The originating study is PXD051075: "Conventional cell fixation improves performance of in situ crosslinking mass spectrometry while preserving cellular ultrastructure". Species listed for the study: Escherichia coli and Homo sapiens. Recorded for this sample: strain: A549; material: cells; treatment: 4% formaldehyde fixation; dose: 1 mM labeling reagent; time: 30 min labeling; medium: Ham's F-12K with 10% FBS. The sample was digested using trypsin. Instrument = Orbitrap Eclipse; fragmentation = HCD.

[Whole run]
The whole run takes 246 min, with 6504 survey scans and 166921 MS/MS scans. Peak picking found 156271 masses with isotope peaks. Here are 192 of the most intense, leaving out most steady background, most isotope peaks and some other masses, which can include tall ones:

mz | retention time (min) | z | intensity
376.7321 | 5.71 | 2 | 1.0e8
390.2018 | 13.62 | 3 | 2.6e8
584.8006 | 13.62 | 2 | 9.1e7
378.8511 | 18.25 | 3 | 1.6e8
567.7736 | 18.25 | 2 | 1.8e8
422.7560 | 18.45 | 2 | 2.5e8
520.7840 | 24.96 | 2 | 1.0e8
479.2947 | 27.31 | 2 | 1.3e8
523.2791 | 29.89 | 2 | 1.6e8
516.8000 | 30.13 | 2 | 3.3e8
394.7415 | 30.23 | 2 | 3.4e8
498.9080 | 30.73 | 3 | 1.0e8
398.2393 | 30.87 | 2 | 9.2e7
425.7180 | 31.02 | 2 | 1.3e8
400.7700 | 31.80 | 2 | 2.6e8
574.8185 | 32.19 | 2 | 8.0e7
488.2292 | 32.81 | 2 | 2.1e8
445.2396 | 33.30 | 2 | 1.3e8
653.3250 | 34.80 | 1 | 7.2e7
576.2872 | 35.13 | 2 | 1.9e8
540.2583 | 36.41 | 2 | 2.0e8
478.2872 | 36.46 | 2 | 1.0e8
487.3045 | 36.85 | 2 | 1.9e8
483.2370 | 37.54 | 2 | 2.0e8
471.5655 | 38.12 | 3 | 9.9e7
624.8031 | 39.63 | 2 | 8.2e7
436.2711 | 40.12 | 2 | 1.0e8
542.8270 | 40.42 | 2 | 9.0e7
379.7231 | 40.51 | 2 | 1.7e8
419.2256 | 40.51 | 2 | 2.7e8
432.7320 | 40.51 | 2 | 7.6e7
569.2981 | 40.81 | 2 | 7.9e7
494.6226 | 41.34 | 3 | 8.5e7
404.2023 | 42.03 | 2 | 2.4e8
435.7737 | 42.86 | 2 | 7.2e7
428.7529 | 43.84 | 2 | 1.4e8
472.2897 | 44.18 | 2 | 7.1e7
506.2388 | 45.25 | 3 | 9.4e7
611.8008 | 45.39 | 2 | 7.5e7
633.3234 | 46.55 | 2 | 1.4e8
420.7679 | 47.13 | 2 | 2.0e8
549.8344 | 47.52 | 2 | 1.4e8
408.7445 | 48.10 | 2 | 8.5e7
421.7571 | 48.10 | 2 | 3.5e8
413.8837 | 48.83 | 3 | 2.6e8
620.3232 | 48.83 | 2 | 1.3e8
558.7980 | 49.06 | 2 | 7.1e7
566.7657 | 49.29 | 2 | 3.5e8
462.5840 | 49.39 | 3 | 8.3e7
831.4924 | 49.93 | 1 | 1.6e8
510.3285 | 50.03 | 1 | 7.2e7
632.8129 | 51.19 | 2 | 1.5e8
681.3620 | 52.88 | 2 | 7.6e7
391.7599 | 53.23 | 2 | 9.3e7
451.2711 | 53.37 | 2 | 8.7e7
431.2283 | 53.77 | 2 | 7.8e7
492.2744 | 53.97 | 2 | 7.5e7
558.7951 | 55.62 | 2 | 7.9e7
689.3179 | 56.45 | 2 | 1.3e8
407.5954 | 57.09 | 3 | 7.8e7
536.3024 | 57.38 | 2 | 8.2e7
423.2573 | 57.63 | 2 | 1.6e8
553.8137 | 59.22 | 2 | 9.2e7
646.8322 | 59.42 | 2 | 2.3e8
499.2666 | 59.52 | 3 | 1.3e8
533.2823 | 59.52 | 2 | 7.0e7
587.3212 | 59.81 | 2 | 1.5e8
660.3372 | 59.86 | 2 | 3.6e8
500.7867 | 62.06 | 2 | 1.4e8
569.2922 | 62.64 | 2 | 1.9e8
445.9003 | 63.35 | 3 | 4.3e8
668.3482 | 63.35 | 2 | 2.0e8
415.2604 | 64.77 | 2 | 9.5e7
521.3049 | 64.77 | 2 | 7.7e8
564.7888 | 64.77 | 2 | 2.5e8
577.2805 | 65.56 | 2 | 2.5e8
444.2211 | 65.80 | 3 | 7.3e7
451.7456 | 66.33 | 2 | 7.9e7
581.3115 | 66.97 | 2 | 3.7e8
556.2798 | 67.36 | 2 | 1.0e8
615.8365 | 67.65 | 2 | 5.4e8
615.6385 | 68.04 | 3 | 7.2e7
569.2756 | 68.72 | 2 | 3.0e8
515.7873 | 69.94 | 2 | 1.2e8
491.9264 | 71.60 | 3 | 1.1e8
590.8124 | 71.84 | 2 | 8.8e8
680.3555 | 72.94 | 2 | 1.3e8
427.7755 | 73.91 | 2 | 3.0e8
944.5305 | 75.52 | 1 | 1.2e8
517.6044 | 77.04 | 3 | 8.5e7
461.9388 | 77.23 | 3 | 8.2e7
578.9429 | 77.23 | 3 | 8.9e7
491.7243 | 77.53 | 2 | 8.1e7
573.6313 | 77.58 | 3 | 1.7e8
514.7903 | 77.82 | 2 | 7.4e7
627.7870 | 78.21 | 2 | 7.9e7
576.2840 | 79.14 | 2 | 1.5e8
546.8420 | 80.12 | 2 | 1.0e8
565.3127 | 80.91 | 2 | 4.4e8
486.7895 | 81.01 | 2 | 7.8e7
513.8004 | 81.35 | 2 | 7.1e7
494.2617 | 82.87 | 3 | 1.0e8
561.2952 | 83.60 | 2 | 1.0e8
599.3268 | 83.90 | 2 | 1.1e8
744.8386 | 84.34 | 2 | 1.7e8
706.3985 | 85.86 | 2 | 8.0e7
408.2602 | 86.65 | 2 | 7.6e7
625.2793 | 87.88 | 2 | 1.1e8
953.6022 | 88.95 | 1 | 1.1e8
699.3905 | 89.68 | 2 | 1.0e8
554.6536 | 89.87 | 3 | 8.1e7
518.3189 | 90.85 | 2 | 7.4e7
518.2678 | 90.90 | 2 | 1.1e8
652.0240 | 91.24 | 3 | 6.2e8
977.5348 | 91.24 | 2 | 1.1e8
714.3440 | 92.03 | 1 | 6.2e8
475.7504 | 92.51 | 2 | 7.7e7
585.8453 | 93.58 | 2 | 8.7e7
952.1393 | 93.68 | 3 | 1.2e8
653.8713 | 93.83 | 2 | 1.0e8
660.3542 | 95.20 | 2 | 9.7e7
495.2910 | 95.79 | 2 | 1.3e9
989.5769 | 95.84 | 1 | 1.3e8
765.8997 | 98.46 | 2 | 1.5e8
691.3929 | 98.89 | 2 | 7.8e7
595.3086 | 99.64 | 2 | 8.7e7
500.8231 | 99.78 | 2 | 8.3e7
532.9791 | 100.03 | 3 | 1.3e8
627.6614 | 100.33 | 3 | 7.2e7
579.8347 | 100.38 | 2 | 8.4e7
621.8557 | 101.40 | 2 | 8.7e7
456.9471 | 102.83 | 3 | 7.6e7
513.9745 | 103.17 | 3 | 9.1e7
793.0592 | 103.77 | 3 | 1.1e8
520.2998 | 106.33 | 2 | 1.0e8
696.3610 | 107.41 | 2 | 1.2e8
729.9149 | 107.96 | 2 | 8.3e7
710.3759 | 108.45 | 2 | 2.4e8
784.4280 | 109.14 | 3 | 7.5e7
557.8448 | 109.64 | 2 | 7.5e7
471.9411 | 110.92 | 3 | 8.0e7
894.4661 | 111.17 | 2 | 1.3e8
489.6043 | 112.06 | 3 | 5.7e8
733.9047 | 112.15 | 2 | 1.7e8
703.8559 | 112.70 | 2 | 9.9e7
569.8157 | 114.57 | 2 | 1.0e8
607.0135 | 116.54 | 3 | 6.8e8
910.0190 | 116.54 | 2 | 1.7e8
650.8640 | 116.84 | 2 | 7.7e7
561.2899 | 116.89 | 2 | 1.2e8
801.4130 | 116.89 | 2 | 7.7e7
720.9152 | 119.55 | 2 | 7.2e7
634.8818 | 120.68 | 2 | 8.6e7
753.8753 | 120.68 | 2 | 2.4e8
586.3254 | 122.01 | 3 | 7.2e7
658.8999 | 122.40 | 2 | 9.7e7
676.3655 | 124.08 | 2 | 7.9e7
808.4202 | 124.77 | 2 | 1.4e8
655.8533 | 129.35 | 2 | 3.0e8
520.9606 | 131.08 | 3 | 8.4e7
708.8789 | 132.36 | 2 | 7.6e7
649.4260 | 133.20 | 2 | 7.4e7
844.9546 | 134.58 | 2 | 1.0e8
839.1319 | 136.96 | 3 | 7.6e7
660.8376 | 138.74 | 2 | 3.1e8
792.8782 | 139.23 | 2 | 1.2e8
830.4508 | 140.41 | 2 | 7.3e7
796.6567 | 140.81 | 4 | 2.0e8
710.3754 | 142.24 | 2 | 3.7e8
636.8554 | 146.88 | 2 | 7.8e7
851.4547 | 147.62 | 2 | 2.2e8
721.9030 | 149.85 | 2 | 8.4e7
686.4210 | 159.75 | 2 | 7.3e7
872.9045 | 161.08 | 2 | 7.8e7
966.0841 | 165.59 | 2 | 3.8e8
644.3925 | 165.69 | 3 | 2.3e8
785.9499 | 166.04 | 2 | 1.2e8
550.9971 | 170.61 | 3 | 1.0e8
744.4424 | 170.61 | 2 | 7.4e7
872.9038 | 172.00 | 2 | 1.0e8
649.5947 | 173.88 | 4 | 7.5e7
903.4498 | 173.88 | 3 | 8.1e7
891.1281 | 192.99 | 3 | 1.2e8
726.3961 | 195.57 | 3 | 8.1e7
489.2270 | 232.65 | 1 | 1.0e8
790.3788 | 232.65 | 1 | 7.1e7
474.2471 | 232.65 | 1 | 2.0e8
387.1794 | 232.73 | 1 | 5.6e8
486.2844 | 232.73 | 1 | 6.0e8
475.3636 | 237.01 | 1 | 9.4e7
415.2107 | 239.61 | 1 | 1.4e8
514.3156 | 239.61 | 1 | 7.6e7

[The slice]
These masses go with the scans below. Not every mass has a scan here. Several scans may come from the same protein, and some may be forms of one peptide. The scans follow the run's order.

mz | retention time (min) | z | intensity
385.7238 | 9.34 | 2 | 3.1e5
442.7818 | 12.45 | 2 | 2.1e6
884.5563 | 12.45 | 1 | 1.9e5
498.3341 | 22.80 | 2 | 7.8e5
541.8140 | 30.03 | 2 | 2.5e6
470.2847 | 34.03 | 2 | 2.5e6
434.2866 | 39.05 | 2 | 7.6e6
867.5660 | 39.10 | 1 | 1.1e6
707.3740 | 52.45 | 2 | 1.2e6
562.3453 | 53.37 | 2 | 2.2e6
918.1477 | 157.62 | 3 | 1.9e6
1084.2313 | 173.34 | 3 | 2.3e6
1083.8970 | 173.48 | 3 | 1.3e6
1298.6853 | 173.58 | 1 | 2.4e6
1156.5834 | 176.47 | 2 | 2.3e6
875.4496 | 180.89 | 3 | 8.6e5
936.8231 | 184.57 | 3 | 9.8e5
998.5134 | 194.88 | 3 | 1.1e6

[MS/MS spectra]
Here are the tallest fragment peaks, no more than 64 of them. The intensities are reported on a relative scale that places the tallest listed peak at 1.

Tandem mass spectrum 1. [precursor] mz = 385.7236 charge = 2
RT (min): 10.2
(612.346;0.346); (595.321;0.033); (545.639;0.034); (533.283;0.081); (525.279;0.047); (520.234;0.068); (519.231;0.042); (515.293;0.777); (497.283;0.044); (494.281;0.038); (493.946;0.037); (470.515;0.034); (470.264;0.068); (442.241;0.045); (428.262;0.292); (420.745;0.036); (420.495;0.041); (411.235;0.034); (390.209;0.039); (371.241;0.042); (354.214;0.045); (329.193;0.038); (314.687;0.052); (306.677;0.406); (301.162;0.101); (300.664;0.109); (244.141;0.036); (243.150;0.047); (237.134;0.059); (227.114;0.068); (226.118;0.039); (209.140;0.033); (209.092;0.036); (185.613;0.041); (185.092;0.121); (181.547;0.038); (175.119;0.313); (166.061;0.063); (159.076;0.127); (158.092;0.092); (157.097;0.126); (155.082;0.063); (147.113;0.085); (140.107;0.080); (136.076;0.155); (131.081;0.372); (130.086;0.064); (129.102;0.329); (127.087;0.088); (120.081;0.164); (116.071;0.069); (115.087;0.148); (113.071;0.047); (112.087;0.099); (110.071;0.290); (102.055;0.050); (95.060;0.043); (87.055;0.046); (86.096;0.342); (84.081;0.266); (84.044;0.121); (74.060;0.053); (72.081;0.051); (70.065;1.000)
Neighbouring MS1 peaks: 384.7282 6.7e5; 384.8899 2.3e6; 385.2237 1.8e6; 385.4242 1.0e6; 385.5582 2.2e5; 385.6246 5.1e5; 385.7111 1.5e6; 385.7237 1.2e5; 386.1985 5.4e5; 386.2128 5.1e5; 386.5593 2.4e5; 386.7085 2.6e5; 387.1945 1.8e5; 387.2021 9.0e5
Annotation: no assignments
Call: unknown

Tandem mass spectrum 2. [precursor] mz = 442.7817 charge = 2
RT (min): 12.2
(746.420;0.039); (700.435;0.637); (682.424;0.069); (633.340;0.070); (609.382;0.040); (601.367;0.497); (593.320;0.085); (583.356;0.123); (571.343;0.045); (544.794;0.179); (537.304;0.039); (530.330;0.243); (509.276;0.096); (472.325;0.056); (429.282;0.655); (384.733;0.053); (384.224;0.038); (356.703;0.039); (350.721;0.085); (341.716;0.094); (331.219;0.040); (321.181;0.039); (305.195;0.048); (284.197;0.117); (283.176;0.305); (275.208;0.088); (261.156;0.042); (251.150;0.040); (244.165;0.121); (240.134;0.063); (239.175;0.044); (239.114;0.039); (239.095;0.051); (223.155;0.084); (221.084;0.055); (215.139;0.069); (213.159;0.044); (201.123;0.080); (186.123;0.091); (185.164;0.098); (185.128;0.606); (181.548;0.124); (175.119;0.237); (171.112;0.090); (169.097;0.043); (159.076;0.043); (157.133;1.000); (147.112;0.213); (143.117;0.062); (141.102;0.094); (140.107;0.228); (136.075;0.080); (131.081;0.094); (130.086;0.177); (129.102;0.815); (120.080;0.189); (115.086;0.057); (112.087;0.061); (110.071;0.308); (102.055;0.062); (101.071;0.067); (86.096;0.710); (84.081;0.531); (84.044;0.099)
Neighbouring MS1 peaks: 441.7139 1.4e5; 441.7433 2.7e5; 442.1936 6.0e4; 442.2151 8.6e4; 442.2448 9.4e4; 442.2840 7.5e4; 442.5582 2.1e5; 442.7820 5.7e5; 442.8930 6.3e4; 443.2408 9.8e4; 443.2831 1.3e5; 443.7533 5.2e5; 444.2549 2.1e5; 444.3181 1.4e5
Annotation: 157.13 a2 | 129.10 y1-H2O | 86.10 imm(L/I) | 429.28 y4 | 700.44 y7 | 185.13 b2 | 84.08 imm(K-NH3) | 601.37 y6 | 283.18 internal PGK | 530.33 y5 | 147.11 y1 | 130.09 y1-NH3 | 583.36 y6-H2O | 284.20 b3 | 185.16 internal LV-CO | 341.72 y7-H2O++ | 186.12 internal GK | 171.11 internal VA | 275.21 y2 | 350.72 y7++ | 682.42 y7-H2O | 143.12 internal VA-CO | 213.16 internal LV | 384.22 internal TPGK
Call: ALVATPGKK
Estimated confidence: 99%

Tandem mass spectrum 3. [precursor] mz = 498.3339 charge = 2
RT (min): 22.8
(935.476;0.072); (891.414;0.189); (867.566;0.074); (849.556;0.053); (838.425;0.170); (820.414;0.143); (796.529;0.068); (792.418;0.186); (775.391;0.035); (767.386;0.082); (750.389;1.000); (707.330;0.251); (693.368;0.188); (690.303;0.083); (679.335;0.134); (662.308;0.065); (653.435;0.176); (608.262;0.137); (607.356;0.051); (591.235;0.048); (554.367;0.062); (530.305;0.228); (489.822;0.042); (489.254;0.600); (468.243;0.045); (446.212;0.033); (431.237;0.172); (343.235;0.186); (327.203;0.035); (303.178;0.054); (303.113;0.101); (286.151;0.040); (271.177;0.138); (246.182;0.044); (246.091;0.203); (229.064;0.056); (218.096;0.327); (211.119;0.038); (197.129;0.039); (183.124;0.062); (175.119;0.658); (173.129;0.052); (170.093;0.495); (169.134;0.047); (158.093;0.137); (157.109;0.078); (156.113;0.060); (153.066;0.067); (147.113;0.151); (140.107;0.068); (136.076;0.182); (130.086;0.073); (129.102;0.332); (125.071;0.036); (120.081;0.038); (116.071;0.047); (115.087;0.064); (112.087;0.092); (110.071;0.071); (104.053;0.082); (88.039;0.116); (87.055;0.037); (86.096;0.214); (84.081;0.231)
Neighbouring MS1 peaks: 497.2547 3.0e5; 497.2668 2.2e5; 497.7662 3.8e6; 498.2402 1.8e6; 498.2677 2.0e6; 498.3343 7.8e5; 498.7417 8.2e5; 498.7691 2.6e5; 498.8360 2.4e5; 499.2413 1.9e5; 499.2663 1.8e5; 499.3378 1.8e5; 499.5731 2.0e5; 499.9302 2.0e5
Annotation: 129.10 y1-H2O | 84.08 imm(K-NH3) | 343.24 y3 | 653.44 b6 | 147.11 y1 | 271.18 b3 | 867.57 y8 | 130.09 y1-NH3 | 796.53 y7 | 554.37 b5 | 849.56 b8 | 246.18 y2 | 489.82 precursor-NH3++
Call: KAAK(prop)VVPVK
Estimated confidence: 40%

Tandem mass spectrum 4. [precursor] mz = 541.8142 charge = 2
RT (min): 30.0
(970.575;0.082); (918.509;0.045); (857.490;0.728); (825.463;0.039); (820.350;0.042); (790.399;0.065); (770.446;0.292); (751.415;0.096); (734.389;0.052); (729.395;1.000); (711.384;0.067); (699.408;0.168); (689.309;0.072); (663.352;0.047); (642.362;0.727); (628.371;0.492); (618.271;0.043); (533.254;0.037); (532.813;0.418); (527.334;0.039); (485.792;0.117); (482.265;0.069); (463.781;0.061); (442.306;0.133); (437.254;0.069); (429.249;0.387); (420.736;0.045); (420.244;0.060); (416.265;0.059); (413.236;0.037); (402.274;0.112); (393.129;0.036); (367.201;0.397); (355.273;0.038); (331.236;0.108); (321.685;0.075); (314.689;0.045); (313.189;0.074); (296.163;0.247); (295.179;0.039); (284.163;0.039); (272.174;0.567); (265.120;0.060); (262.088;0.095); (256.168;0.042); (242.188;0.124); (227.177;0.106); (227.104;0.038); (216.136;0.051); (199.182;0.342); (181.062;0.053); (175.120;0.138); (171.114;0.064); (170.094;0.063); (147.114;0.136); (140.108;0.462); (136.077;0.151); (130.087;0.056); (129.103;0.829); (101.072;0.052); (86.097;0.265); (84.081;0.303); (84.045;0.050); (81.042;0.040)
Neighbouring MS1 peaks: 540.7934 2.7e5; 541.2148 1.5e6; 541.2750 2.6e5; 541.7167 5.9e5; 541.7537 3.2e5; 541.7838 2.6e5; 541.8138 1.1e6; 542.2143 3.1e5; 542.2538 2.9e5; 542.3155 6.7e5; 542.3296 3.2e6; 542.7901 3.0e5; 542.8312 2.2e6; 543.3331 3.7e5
Annotation: 129.10 y1-H2O | 628.37 y5 | 532.81 precursor-H2O++ | 367.20 b3-NH3 | 84.08 imm(K-NH3) | 770.45 y7 | 296.16 b2-NH3 | 699.41 y6 | 147.11 y1 | 402.27 y3 | 331.24 y2 | 313.19 b2 | 437.25 b4-H2O | 482.27 internal PEAK(prop) | 130.09 y1-NH3 | 101.07 a1 | 734.39 b7-H2O | 84.05 imm(E-H2O) | 663.35 b6-H2O | 314.69 y5++ | 918.51 b8-H2O | 295.18 b2-H2O
Call: QK(prop)AAPEAK(prop)K
Estimated confidence: 90%

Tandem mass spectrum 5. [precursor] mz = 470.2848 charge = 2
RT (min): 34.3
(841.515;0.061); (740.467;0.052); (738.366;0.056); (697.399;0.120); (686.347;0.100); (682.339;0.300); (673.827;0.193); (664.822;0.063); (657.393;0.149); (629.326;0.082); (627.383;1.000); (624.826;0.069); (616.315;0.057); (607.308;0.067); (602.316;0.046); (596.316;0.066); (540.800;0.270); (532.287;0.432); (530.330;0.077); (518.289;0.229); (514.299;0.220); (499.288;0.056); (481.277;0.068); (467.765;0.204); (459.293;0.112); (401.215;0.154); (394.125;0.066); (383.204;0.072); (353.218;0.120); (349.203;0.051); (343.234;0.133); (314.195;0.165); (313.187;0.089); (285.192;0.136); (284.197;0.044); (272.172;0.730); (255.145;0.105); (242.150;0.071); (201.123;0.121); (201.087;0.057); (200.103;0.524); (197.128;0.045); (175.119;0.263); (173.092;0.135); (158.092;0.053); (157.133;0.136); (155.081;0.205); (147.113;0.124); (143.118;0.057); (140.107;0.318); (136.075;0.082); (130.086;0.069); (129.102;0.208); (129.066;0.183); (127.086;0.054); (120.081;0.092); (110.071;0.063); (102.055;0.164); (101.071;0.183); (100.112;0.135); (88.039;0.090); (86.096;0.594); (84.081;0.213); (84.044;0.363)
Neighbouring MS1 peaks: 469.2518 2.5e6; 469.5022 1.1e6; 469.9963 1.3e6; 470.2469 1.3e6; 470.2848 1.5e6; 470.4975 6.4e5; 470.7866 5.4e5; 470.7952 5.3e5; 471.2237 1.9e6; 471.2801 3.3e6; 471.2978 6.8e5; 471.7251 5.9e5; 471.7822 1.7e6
Annotation: 627.38 y6 | 86.10 imm(L/I) | 200.10 b3 | 84.08 imm(K-NH3) | 129.10 y1-H2O | 101.07 a2 | 129.07 b2 | 314.20 y6++ | 285.19 a4 | 147.11 y1 | 201.12 y2-NH3 | 353.22 internal PAK(prop) | 459.29 y4 | 313.19 b4 | 530.33 y5 | 130.09 y1-NH3 | 481.28 b6 | 740.47 y7
Call: GAAIPAK(prop)GAK
Estimated confidence: 90%

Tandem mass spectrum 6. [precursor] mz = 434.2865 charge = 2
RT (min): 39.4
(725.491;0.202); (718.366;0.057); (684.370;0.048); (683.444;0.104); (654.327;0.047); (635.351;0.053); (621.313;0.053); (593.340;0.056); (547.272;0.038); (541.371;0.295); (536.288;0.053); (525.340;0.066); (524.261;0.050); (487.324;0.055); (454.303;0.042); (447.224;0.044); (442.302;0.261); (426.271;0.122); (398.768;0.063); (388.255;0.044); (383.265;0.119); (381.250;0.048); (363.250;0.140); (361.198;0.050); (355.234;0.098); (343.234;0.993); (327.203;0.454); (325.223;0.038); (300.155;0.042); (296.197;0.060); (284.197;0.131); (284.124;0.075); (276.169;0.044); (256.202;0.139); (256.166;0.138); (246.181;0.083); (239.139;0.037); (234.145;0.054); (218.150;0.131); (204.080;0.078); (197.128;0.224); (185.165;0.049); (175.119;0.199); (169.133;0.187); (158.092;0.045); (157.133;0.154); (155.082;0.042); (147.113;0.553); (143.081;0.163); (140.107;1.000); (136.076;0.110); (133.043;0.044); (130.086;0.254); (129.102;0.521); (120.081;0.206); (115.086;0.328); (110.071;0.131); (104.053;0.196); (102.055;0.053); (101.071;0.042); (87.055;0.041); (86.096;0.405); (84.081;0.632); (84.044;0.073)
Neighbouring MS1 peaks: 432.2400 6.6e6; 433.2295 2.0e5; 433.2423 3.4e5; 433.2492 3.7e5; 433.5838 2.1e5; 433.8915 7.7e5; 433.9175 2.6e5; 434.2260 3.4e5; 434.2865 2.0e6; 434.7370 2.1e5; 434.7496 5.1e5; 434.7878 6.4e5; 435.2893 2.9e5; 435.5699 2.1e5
Annotation: 343.23 y3 | 84.08 imm(K-NH3) | 147.11 y1 | 129.10 y1-H2O | 327.20 b3 | 115.09 a2 | 541.37 y5 | 442.30 y4 | 130.09 y1-NH3 | 725.49 y6 | 143.08 b2 | 363.25 y6++ | 426.27 b4 | 383.27 internal K(prop)VV | 355.23 internal AK(prop)V | 246.18 y2 | 525.34 b5 | 398.77 y7++ | 296.20 internal VVP | 454.30 internal AK(prop)VV | 325.22 y3-H2O
Call: AAK(prop)VVPVK
Estimated confidence: 90%

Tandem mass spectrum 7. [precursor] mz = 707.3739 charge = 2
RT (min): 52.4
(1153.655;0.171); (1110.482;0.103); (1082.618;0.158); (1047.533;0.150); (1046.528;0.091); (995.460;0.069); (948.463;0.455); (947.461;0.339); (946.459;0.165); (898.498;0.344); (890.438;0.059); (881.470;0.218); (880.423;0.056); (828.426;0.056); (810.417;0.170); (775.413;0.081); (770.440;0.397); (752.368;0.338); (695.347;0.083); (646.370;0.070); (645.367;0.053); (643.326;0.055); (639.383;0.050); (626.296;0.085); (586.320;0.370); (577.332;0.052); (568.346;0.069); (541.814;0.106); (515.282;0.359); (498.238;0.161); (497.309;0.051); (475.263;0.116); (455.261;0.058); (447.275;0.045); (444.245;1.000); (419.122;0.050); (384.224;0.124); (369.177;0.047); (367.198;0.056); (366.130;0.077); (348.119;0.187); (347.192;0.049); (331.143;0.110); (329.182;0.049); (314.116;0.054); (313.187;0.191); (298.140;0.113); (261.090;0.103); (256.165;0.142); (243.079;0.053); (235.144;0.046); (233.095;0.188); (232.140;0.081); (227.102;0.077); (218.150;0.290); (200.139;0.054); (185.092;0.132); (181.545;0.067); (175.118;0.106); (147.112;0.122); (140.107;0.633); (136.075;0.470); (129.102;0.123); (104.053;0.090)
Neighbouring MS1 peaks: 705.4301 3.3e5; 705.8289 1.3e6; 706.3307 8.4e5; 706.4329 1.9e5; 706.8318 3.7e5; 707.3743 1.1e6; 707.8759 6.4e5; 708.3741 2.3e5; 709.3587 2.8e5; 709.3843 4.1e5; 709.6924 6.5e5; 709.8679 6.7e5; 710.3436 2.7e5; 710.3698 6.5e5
Annotation: 444.25 y4 | 770.44 y7 | 586.32 y6 | 515.28 y5 | 898.50 y8 | 218.15 y2 | 313.19 internal K(prop)Q | 233.10 a2 | 1153.66 y10 | 810.42 b6-H2O | 498.24 b4-H2O | 1082.62 y9 | 256.17 internal AK(prop) | 384.22 internal AK(prop)Q | 129.10 y1-H2O | 147.11 y1 | 298.14 internal APE | 541.81 y9++ | 261.09 b2 | 104.05 imm(M) | 626.30 b5-H2O | 227.10 internal PE | 568.35 internal AK(prop)QK(prop) | 455.26 internal QK(prop)AA | 828.43 b6 | 200.14 y2-H2O | 314.12 b3-H2O | 243.08 b2-H2O | 577.33 y10++ | 497.31 internal K(prop)QK(prop) | 329.18 y3-H2O | 347.19 y3 | 369.18 internal AAPE
Call: EMAK(prop)QK(prop)AAPEAK
Estimated confidence: 90%

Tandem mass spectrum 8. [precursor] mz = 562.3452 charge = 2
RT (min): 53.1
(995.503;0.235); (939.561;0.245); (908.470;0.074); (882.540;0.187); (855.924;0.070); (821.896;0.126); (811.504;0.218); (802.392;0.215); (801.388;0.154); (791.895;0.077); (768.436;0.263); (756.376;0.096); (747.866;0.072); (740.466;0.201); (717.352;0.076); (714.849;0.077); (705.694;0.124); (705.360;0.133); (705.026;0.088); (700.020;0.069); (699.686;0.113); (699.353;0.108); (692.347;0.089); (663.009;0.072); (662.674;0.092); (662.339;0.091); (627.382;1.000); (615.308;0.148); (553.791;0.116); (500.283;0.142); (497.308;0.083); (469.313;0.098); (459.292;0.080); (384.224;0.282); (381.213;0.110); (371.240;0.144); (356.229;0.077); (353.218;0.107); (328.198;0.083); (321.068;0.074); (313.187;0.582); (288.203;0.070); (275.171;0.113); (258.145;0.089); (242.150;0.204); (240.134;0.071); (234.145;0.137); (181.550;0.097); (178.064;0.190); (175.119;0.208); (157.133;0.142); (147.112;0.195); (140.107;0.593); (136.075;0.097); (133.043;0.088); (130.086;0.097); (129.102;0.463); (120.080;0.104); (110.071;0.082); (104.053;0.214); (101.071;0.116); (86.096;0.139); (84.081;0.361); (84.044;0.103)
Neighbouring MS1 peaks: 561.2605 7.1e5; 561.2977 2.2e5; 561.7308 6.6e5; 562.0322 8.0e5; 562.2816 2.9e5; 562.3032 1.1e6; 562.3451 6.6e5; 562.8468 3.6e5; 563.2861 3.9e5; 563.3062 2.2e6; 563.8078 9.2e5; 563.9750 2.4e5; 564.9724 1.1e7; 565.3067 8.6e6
Against scan 5, the neutral mass is about 184.12 Da heavier. Shared peaks include scan 5's y1, y4, y6 and y7. Moved by the same mass: that scan's b2 to 313.19 (b3 here), b3 to 384.22 (b4 here), b4 to 497.31 (b5 here).
Annotation: 627.38 y6 | 313.19 b3 | 129.10 y1-H2O | 84.08 imm(K-NH3) | 384.22 b4 | 939.56 y10 | 811.50 y8 | 242.15 b2 | 740.47 y7 | 147.11 y1 | 882.54 y9 | 157.13 a1 | 86.10 imm(L/I) | 275.17 y3 | 353.22 internal PAK(prop) | 469.31 a5 | 130.09 y1-NH3 | 258.15 y3-NH3 | 497.31 b5 | 459.29 y4 | 356.23 a4
Call: K(prop)GAAIPAK(prop)GAK
Estimated confidence: 90%

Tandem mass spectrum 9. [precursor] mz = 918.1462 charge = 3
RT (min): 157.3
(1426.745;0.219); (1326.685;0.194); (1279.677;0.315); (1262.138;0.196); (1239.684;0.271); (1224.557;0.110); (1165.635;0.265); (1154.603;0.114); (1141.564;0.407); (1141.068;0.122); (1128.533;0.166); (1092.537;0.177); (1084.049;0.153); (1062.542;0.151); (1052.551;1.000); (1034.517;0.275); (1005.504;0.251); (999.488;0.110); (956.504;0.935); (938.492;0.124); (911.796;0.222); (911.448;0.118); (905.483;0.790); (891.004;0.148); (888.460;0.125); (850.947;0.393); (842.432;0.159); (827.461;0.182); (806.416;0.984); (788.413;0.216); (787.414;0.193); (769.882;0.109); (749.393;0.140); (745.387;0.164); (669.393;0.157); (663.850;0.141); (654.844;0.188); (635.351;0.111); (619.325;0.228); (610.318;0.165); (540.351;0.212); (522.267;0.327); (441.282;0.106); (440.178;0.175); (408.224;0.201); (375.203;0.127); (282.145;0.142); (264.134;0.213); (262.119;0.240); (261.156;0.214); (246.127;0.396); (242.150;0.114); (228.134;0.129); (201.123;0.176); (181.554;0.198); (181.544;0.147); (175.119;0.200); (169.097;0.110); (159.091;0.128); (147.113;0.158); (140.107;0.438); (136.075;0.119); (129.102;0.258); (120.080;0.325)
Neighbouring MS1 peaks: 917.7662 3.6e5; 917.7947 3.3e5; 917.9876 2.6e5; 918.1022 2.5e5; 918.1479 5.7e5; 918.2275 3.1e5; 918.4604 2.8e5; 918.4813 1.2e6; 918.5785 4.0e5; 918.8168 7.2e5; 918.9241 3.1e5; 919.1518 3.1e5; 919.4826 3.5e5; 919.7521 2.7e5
Annotation: 1052.55 y9 | 806.42 y7 | 956.50 b8 | 905.48 y8 | 850.95 b15++ | 522.27 y4 | 120.08 b2-H2O++ | 1279.68 y11 | 1165.64 y10 | 129.10 y1-H2O | 1005.50 y18-NH3++ | 262.12 internal FN | 619.33 b11-H2O++ | 1426.75 y12 | 261.16 y2 | 540.35 b4 | 408.22 y3 | 1326.69 b12 | 654.84 b12-H2O++ | 827.46 b7 | 842.43 b15-NH3++ | 147.11 y1 | 669.39 b5 | 663.85 b12++ | 749.39 y6 | 228.13 internal NL | 375.20 y6++ | 888.46 y8-NH3 | 938.49 b8-H2O | 1154.60 b10 | 635.35 y5 | 441.28 b3
Call: KQK(prop)VEGTEPTTAFNLFVGNLNFNK
Estimated confidence: 60%
Runners-up: K(prop)QKVEGTEPTTAFNLFVGNLNFNK, 30%

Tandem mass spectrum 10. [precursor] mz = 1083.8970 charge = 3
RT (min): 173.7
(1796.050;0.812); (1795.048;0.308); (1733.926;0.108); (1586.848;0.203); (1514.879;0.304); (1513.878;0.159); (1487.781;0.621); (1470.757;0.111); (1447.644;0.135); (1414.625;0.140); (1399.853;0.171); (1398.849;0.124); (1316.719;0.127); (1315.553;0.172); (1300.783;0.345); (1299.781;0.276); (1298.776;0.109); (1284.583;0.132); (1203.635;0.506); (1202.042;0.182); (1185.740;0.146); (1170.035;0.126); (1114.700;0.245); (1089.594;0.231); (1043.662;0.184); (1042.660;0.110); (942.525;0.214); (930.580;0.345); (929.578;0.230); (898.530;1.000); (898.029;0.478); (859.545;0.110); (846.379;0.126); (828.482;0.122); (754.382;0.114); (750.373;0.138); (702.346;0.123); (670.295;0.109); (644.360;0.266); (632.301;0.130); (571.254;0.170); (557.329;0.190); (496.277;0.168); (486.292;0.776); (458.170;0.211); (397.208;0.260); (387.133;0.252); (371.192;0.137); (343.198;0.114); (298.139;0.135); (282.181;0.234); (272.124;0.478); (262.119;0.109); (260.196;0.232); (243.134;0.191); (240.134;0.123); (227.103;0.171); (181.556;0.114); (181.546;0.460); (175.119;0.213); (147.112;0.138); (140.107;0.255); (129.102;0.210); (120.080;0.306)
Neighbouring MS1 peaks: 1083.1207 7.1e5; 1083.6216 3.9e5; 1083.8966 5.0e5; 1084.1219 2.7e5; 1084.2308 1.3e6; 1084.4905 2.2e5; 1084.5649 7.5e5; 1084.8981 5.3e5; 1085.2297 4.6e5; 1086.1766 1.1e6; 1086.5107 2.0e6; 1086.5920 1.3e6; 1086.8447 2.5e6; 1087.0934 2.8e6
Annotation: 486.29 y4 | 1487.78 y13 | 1203.64 y10 | 120.08 b2-H2O++ | 644.36 y6 | 260.20 y2 | 1089.59 y9 | 942.53 y8 | 129.10 y1-H2O | 1586.85 y14 | 557.33 y5 | 147.11 y1 | 750.37 b14-NH3++ | 371.19 internal PTTA | 298.14 internal APE | 632.30 internal PTTAFN | 1316.72 y11 | 240.13 b2-NH3 | 702.35 b13++ | 828.48 y7 | 343.20 internal K(prop)SA | 1470.76 y13-NH3 | 1733.93 y15
Call: QKVEGTEPTTAFNLFVGNLNFNK(prop)SAPELK
Estimated confidence: 90%

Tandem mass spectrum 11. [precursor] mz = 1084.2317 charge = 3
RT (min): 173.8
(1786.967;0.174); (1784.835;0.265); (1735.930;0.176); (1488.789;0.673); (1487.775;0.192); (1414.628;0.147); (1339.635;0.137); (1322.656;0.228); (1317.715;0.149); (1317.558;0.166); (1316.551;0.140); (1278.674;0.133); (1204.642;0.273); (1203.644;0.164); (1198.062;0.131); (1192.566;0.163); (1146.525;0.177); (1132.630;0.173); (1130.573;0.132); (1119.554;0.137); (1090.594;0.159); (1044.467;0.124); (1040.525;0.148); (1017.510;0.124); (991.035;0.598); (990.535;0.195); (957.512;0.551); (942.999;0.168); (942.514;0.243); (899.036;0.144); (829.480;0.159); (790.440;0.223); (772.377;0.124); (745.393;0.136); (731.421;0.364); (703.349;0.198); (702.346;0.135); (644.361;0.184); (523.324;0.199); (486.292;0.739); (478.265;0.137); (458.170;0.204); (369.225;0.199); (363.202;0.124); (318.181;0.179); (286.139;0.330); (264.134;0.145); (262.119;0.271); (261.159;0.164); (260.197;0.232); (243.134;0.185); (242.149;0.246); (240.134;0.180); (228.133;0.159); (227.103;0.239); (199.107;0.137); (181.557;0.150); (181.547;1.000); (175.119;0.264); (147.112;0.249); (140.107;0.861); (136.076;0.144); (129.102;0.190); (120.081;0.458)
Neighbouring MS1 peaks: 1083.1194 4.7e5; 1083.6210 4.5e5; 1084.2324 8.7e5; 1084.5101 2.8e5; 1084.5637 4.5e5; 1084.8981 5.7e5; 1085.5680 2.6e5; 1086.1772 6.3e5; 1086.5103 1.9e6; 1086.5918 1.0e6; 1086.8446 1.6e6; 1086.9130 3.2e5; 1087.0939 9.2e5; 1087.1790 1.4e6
Annotation: 486.29 y4 | 1488.79 y13 | 120.08 b2-H2O++ | 286.14 internal VEG | 1204.64 y10 | 147.11 y1 | 260.20 y2 | 129.10 y1-H2O | 644.36 y6 | 240.13 b2-NH3 | 1090.59 y9 | 829.48 y7 | 1317.72 y11 | 702.35 b13++ | 772.38 b7
Call: QKVEGTEPTTAFNLFVGNLNFNK(cam)SAPELK
Estimated confidence: 40%

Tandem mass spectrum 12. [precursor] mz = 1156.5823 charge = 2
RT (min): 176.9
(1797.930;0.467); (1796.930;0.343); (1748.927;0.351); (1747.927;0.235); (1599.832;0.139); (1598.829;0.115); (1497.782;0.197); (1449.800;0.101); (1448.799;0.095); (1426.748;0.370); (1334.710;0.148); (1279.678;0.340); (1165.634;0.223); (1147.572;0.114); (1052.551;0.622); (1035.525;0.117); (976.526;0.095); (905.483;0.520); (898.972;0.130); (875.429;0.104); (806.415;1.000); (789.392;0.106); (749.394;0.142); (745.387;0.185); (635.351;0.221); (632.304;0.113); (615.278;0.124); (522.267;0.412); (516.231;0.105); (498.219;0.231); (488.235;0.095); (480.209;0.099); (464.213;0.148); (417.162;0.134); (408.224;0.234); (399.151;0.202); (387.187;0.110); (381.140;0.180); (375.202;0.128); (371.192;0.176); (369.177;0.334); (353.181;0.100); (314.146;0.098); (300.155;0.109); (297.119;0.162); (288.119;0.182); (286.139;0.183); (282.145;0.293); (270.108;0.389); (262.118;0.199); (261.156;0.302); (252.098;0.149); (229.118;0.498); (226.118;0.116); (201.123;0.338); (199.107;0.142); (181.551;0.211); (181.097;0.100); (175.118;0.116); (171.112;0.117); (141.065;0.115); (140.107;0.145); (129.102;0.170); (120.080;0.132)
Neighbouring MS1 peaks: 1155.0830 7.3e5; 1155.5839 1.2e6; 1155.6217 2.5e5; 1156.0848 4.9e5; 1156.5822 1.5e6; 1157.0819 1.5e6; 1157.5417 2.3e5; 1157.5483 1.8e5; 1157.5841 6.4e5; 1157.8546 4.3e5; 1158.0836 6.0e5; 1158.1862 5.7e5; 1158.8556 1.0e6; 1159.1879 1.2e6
Annotation: 806.42 y7 | 1052.55 y9 | 905.48 y8 | 229.12 b2 | 1797.93 y16 13C | 522.27 y4 | 270.11 internal EGT-H2O | 1426.75 y12 | 1796.93 y16 | 1279.68 y11 | 201.12 a2 | 369.18 b4-H2O | 261.16 y2 | 282.15 internal PTT-H2O | 408.22 y3 | 498.22 b5-H2O | 1165.63 y10 | 635.35 y5 | 262.12 internal FN | 1497.78 y13 | 286.14 b3 | 288.12 internal EGT | 371.19 internal PTTA | 129.10 y1-H2O | 749.39 y6 | 199.11 internal PT | 1599.83 y14 13C | 417.16 internal EGTE | 120.08 imm(F) | 898.97 y16++ | 375.20 internal FNL | 1035.53 y9-NH3 | 171.11 internal PT-CO | 1598.83 y14 | 1147.57 precursor-H2O++ | 632.30 internal PTTAFN | 387.19 b4 | 300.16 internal PTT | 789.39 y7-NH3 | 516.23 b5 | 181.10 internal PT-H2O | 488.24 a5
Call: VEGTEPTTAFNLFVGNLNFNK
Estimated confidence: 99%

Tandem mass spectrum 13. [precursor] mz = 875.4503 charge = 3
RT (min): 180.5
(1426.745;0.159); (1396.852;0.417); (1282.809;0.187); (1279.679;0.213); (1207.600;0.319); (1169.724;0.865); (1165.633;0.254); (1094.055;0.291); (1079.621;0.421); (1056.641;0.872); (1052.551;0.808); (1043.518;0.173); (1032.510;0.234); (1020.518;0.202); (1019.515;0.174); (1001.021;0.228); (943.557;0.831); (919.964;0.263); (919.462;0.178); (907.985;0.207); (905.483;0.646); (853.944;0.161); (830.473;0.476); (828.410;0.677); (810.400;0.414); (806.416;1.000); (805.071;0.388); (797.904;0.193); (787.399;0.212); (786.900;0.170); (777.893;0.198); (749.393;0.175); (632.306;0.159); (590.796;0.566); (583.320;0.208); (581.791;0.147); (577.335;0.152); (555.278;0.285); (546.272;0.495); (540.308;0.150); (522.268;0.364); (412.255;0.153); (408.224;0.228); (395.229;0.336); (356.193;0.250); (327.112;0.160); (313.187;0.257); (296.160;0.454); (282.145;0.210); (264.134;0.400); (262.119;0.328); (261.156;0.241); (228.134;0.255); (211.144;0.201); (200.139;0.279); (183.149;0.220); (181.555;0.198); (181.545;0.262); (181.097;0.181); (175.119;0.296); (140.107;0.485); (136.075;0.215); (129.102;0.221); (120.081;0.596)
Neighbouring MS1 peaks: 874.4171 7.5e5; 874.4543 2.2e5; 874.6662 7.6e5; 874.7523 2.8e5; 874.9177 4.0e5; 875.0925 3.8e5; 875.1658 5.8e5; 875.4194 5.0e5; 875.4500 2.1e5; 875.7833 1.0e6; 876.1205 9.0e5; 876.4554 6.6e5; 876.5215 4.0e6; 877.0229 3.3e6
Relative to scan 12, the neutral mass is about 312.18 Da heavier. The peaks in common include that scan's y4, y6, y7, y8, y9, y10, y11 and y12. Shifted by that mass: that scan's b5 to 828.41 (b7 here).
Annotation: 806.42 y7 | 1052.55 y9 | 828.41 b7 | 905.48 y8 | 120.08 imm(F) | 590.80 b11-H2O++ | 296.16 b2-NH3 | 810.40 b7-H2O | 522.27 y4 | 395.23 b3-NH3 | 262.12 internal FN | 555.28 b10-H2O++ | 200.14 internal NL-CO | 313.19 b2 | 228.13 internal NL | 1165.63 y10 | 261.16 y2 | 408.22 y3 | 129.10 y1-H2O | 1279.68 y11 | 787.40 b14++ 13C | 583.32 y10++ | 777.89 b14-H2O++ | 749.39 y6 | 786.90 b14++ | 632.31 internal PTTAFN | 1426.75 y12 | 412.26 b3
Call: QK(prop)VEGTEPTTAFNLFVGNLNFNK
Estimated confidence: 90%

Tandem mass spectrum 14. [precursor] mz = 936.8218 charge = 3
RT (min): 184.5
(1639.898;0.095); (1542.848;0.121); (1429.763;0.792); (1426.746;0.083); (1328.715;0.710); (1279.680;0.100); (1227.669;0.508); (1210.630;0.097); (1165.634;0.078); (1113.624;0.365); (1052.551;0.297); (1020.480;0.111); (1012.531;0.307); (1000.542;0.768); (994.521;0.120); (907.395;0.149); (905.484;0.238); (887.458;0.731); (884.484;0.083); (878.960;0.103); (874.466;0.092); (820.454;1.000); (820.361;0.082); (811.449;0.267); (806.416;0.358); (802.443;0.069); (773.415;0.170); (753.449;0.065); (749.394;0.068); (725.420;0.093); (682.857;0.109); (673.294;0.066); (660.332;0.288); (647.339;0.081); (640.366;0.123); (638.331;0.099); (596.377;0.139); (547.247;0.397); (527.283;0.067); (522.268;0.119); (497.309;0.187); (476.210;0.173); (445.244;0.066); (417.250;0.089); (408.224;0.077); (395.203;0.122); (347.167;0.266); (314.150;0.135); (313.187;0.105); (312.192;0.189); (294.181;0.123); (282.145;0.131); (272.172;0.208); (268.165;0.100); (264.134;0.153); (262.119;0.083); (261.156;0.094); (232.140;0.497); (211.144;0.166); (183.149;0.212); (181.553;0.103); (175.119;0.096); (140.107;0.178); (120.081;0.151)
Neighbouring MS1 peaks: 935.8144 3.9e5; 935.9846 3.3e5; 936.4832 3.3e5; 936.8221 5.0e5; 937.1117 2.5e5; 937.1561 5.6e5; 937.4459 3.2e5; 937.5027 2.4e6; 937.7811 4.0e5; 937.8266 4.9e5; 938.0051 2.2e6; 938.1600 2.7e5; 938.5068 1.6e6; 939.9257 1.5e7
Relative to scan 13, this peptide measures about 184.11 Da heavier. Shared peaks include that scan's y4, y6, y7, y8, y9, y10, y11 and y12. Moved by the same mass, divided by the ion's charge: that scan's b2 to 497.31 (b3 here), b3 to 596.38 (b4 here), b7 to 1012.53 (b8 here), b14++ to 878.96 (b15++ here).
Annotation: 806.42 y7 | 1012.53 b8 | 1052.55 y9 | 905.48 y8 | 497.31 b3 | 120.08 imm(F) | 596.38 b4 | 994.52 b8-H2O | 522.27 y4 | 682.86 b12-H2O++ | 313.19 b2 | 878.96 b15++ | 1279.68 y11 | 1210.63 b10 | 261.16 y2 | 725.42 b5 | 417.25 internal LFVG | 1426.75 y12 | 647.34 b11-H2O++ | 1165.63 y10 | 408.22 y3 | 749.39 y6
Call: K(prop)QK(prop)VEGTEPTTAFNLFVGNLNFNK
Estimated confidence: 55%
Runners-up: (prop)-KQK(prop)VEGTEPTTAFNLFVGNLNFNK, 35%

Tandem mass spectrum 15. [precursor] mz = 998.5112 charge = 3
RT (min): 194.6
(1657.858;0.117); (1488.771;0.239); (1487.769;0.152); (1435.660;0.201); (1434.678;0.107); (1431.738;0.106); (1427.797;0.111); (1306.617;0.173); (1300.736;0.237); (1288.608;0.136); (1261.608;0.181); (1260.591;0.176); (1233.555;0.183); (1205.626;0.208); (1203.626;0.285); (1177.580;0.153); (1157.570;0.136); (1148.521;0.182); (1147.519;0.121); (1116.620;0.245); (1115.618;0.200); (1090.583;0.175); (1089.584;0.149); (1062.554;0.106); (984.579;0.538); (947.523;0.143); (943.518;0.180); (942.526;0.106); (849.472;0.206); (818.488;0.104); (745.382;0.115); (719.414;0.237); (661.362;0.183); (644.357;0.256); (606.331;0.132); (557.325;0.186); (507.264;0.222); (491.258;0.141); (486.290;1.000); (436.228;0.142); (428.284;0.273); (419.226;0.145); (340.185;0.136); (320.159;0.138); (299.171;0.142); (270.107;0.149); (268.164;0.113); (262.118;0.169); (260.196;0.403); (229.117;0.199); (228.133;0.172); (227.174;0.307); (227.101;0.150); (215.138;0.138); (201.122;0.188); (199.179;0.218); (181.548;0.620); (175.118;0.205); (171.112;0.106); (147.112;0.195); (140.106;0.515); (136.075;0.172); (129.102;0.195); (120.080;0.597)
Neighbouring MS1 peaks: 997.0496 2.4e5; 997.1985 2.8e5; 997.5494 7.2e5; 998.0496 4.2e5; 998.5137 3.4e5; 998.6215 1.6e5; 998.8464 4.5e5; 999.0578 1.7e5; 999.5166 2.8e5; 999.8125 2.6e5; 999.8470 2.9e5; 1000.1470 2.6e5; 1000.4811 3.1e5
Annotation: 486.29 y4 | 120.08 imm(F) | 260.20 y2 | 1203.63 y10 | 644.36 y6 | 1488.77 y13 13C | 229.12 b2 | 129.10 y1-H2O | 147.11 y1 | 201.12 a2 | 557.33 y5 | 1260.59 b12 | 1090.58 y9 13C | 1487.77 y13 | 1089.58 y9 | 320.16 internal TAF | 340.19 internal PEL | 1147.52 b11 | 942.53 y8
Call: VEGTEPTTAFNLFVGNLNFNK(prop)SAPELK
Estimated confidence: 40%

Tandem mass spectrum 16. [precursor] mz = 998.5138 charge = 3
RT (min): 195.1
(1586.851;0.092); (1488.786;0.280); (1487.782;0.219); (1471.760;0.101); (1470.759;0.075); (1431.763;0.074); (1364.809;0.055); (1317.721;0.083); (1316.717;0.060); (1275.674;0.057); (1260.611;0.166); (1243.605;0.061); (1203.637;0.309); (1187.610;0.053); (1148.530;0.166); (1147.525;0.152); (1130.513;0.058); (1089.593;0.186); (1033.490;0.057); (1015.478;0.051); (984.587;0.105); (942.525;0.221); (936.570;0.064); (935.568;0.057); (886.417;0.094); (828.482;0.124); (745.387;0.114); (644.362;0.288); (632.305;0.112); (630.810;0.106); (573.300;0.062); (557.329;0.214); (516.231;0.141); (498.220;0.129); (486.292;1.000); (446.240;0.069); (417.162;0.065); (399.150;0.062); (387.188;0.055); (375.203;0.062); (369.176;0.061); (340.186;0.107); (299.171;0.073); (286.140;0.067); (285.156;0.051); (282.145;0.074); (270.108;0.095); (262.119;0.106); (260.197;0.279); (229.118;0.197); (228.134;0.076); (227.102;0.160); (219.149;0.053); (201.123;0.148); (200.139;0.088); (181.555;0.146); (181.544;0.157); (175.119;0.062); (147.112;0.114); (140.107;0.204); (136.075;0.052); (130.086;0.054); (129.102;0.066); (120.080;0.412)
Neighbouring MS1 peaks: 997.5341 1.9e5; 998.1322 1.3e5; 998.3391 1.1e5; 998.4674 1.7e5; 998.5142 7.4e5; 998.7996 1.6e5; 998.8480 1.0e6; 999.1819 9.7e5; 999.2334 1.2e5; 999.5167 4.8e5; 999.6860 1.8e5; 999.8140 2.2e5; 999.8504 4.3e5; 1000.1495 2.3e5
Against scan 10, this peptide measures about 256.15 Da lighter. The peaks in common include scan 10's y6, y7, y8, y9, y10, y11, y13 and y14.
Annotation: 486.29 y4 | 120.08 imm(F) | 1203.64 y10 | 644.36 y6 | 1488.79 y13 13C | 260.20 y2 | 942.53 y8 | 1487.78 y13 | 557.33 y5 | 229.12 b2 | 1089.59 y9 | 1148.53 b11 13C | 1260.61 b12 | 227.10 internal EP | 1147.53 b11 | 201.12 a2 | 516.23 b5 | 498.22 b5-H2O | 828.48 y7 | 147.11 y1 | 632.31 internal PTTAFN | 340.19 internal PEL | 262.12 internal FN | 1471.76 y13-NH3 13C | 886.42 b9 | 1586.85 y14 | 200.14 internal NL-CO | 1317.72 y11 13C | 228.13 internal NL | 1470.76 y13-NH3 | 299.17 internal NK(prop) | 446.24 internal FNK(prop) | 286.14 b3 | 129.10 y1-H2O | 417.16 internal EGTE | 375.20 internal FNL | 369.18 b4-H2O | 1316.72 y11 | 1033.49 b10 | 387.19 b4 | 130.09 y1-NH3 | 1015.48 b10-H2O | 285.16 internal GNL
Call: VEGTEPTTAFNLFVGNLNFNK(prop)SAPELK
Estimated confidence: 90%

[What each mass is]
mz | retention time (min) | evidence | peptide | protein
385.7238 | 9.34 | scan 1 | unlabelled | -
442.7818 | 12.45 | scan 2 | ALVATPGKK | NCL
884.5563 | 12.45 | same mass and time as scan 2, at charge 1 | ALVATPGKK | NCL
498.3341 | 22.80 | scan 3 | KAAK(prop)VVPVK (only a guess) | NCL, if the peptide is right
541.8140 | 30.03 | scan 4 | QK(prop)AAPEAK(prop)K | NCL
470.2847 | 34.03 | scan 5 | GAAIPAK(prop)GAK | NCL
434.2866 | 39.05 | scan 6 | AAK(prop)VVPVK | NCL
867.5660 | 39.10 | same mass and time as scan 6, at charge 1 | AAK(prop)VVPVK | NCL
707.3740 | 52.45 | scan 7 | EMAK(prop)QK(prop)AAPEAK | NCL
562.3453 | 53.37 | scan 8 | K(prop)GAAIPAK(prop)GAK | NCL
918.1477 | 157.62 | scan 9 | KQK(prop)VEGTEPTTAFNLFVGNLNFNK (site uncertain) | NCL
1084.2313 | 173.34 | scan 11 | QKVEGTEPTTAFNLFVGNLNFNK(cam)SAPELK (only a guess) | NCL, if the peptide is right
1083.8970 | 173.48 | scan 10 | QKVEGTEPTTAFNLFVGNLNFNK(prop)SAPELK | NCL
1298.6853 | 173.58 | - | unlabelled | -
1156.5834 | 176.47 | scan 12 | VEGTEPTTAFNLFVGNLNFNK | NCL
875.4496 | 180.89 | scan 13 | QK(prop)VEGTEPTTAFNLFVGNLNFNK | NCL
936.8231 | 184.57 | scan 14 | K(prop)QK(prop)VEGTEPTTAFNLFVGNLNFNK (site uncertain) | NCL
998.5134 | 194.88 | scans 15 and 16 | VEGTEPTTAFNLFVGNLNFNK(prop)SAPELK | NCL

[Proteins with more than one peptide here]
- Scans 2, 4, 5, 6, 7, 8, 9, 10, 12, 13, 14 and 16: 11 peptides of Nucleolin (NCL, P19338). These scans cover residues 117-135, 221-228 and 283-324 of its 710 residues. Scans 3, 11 and 15 may belong here too.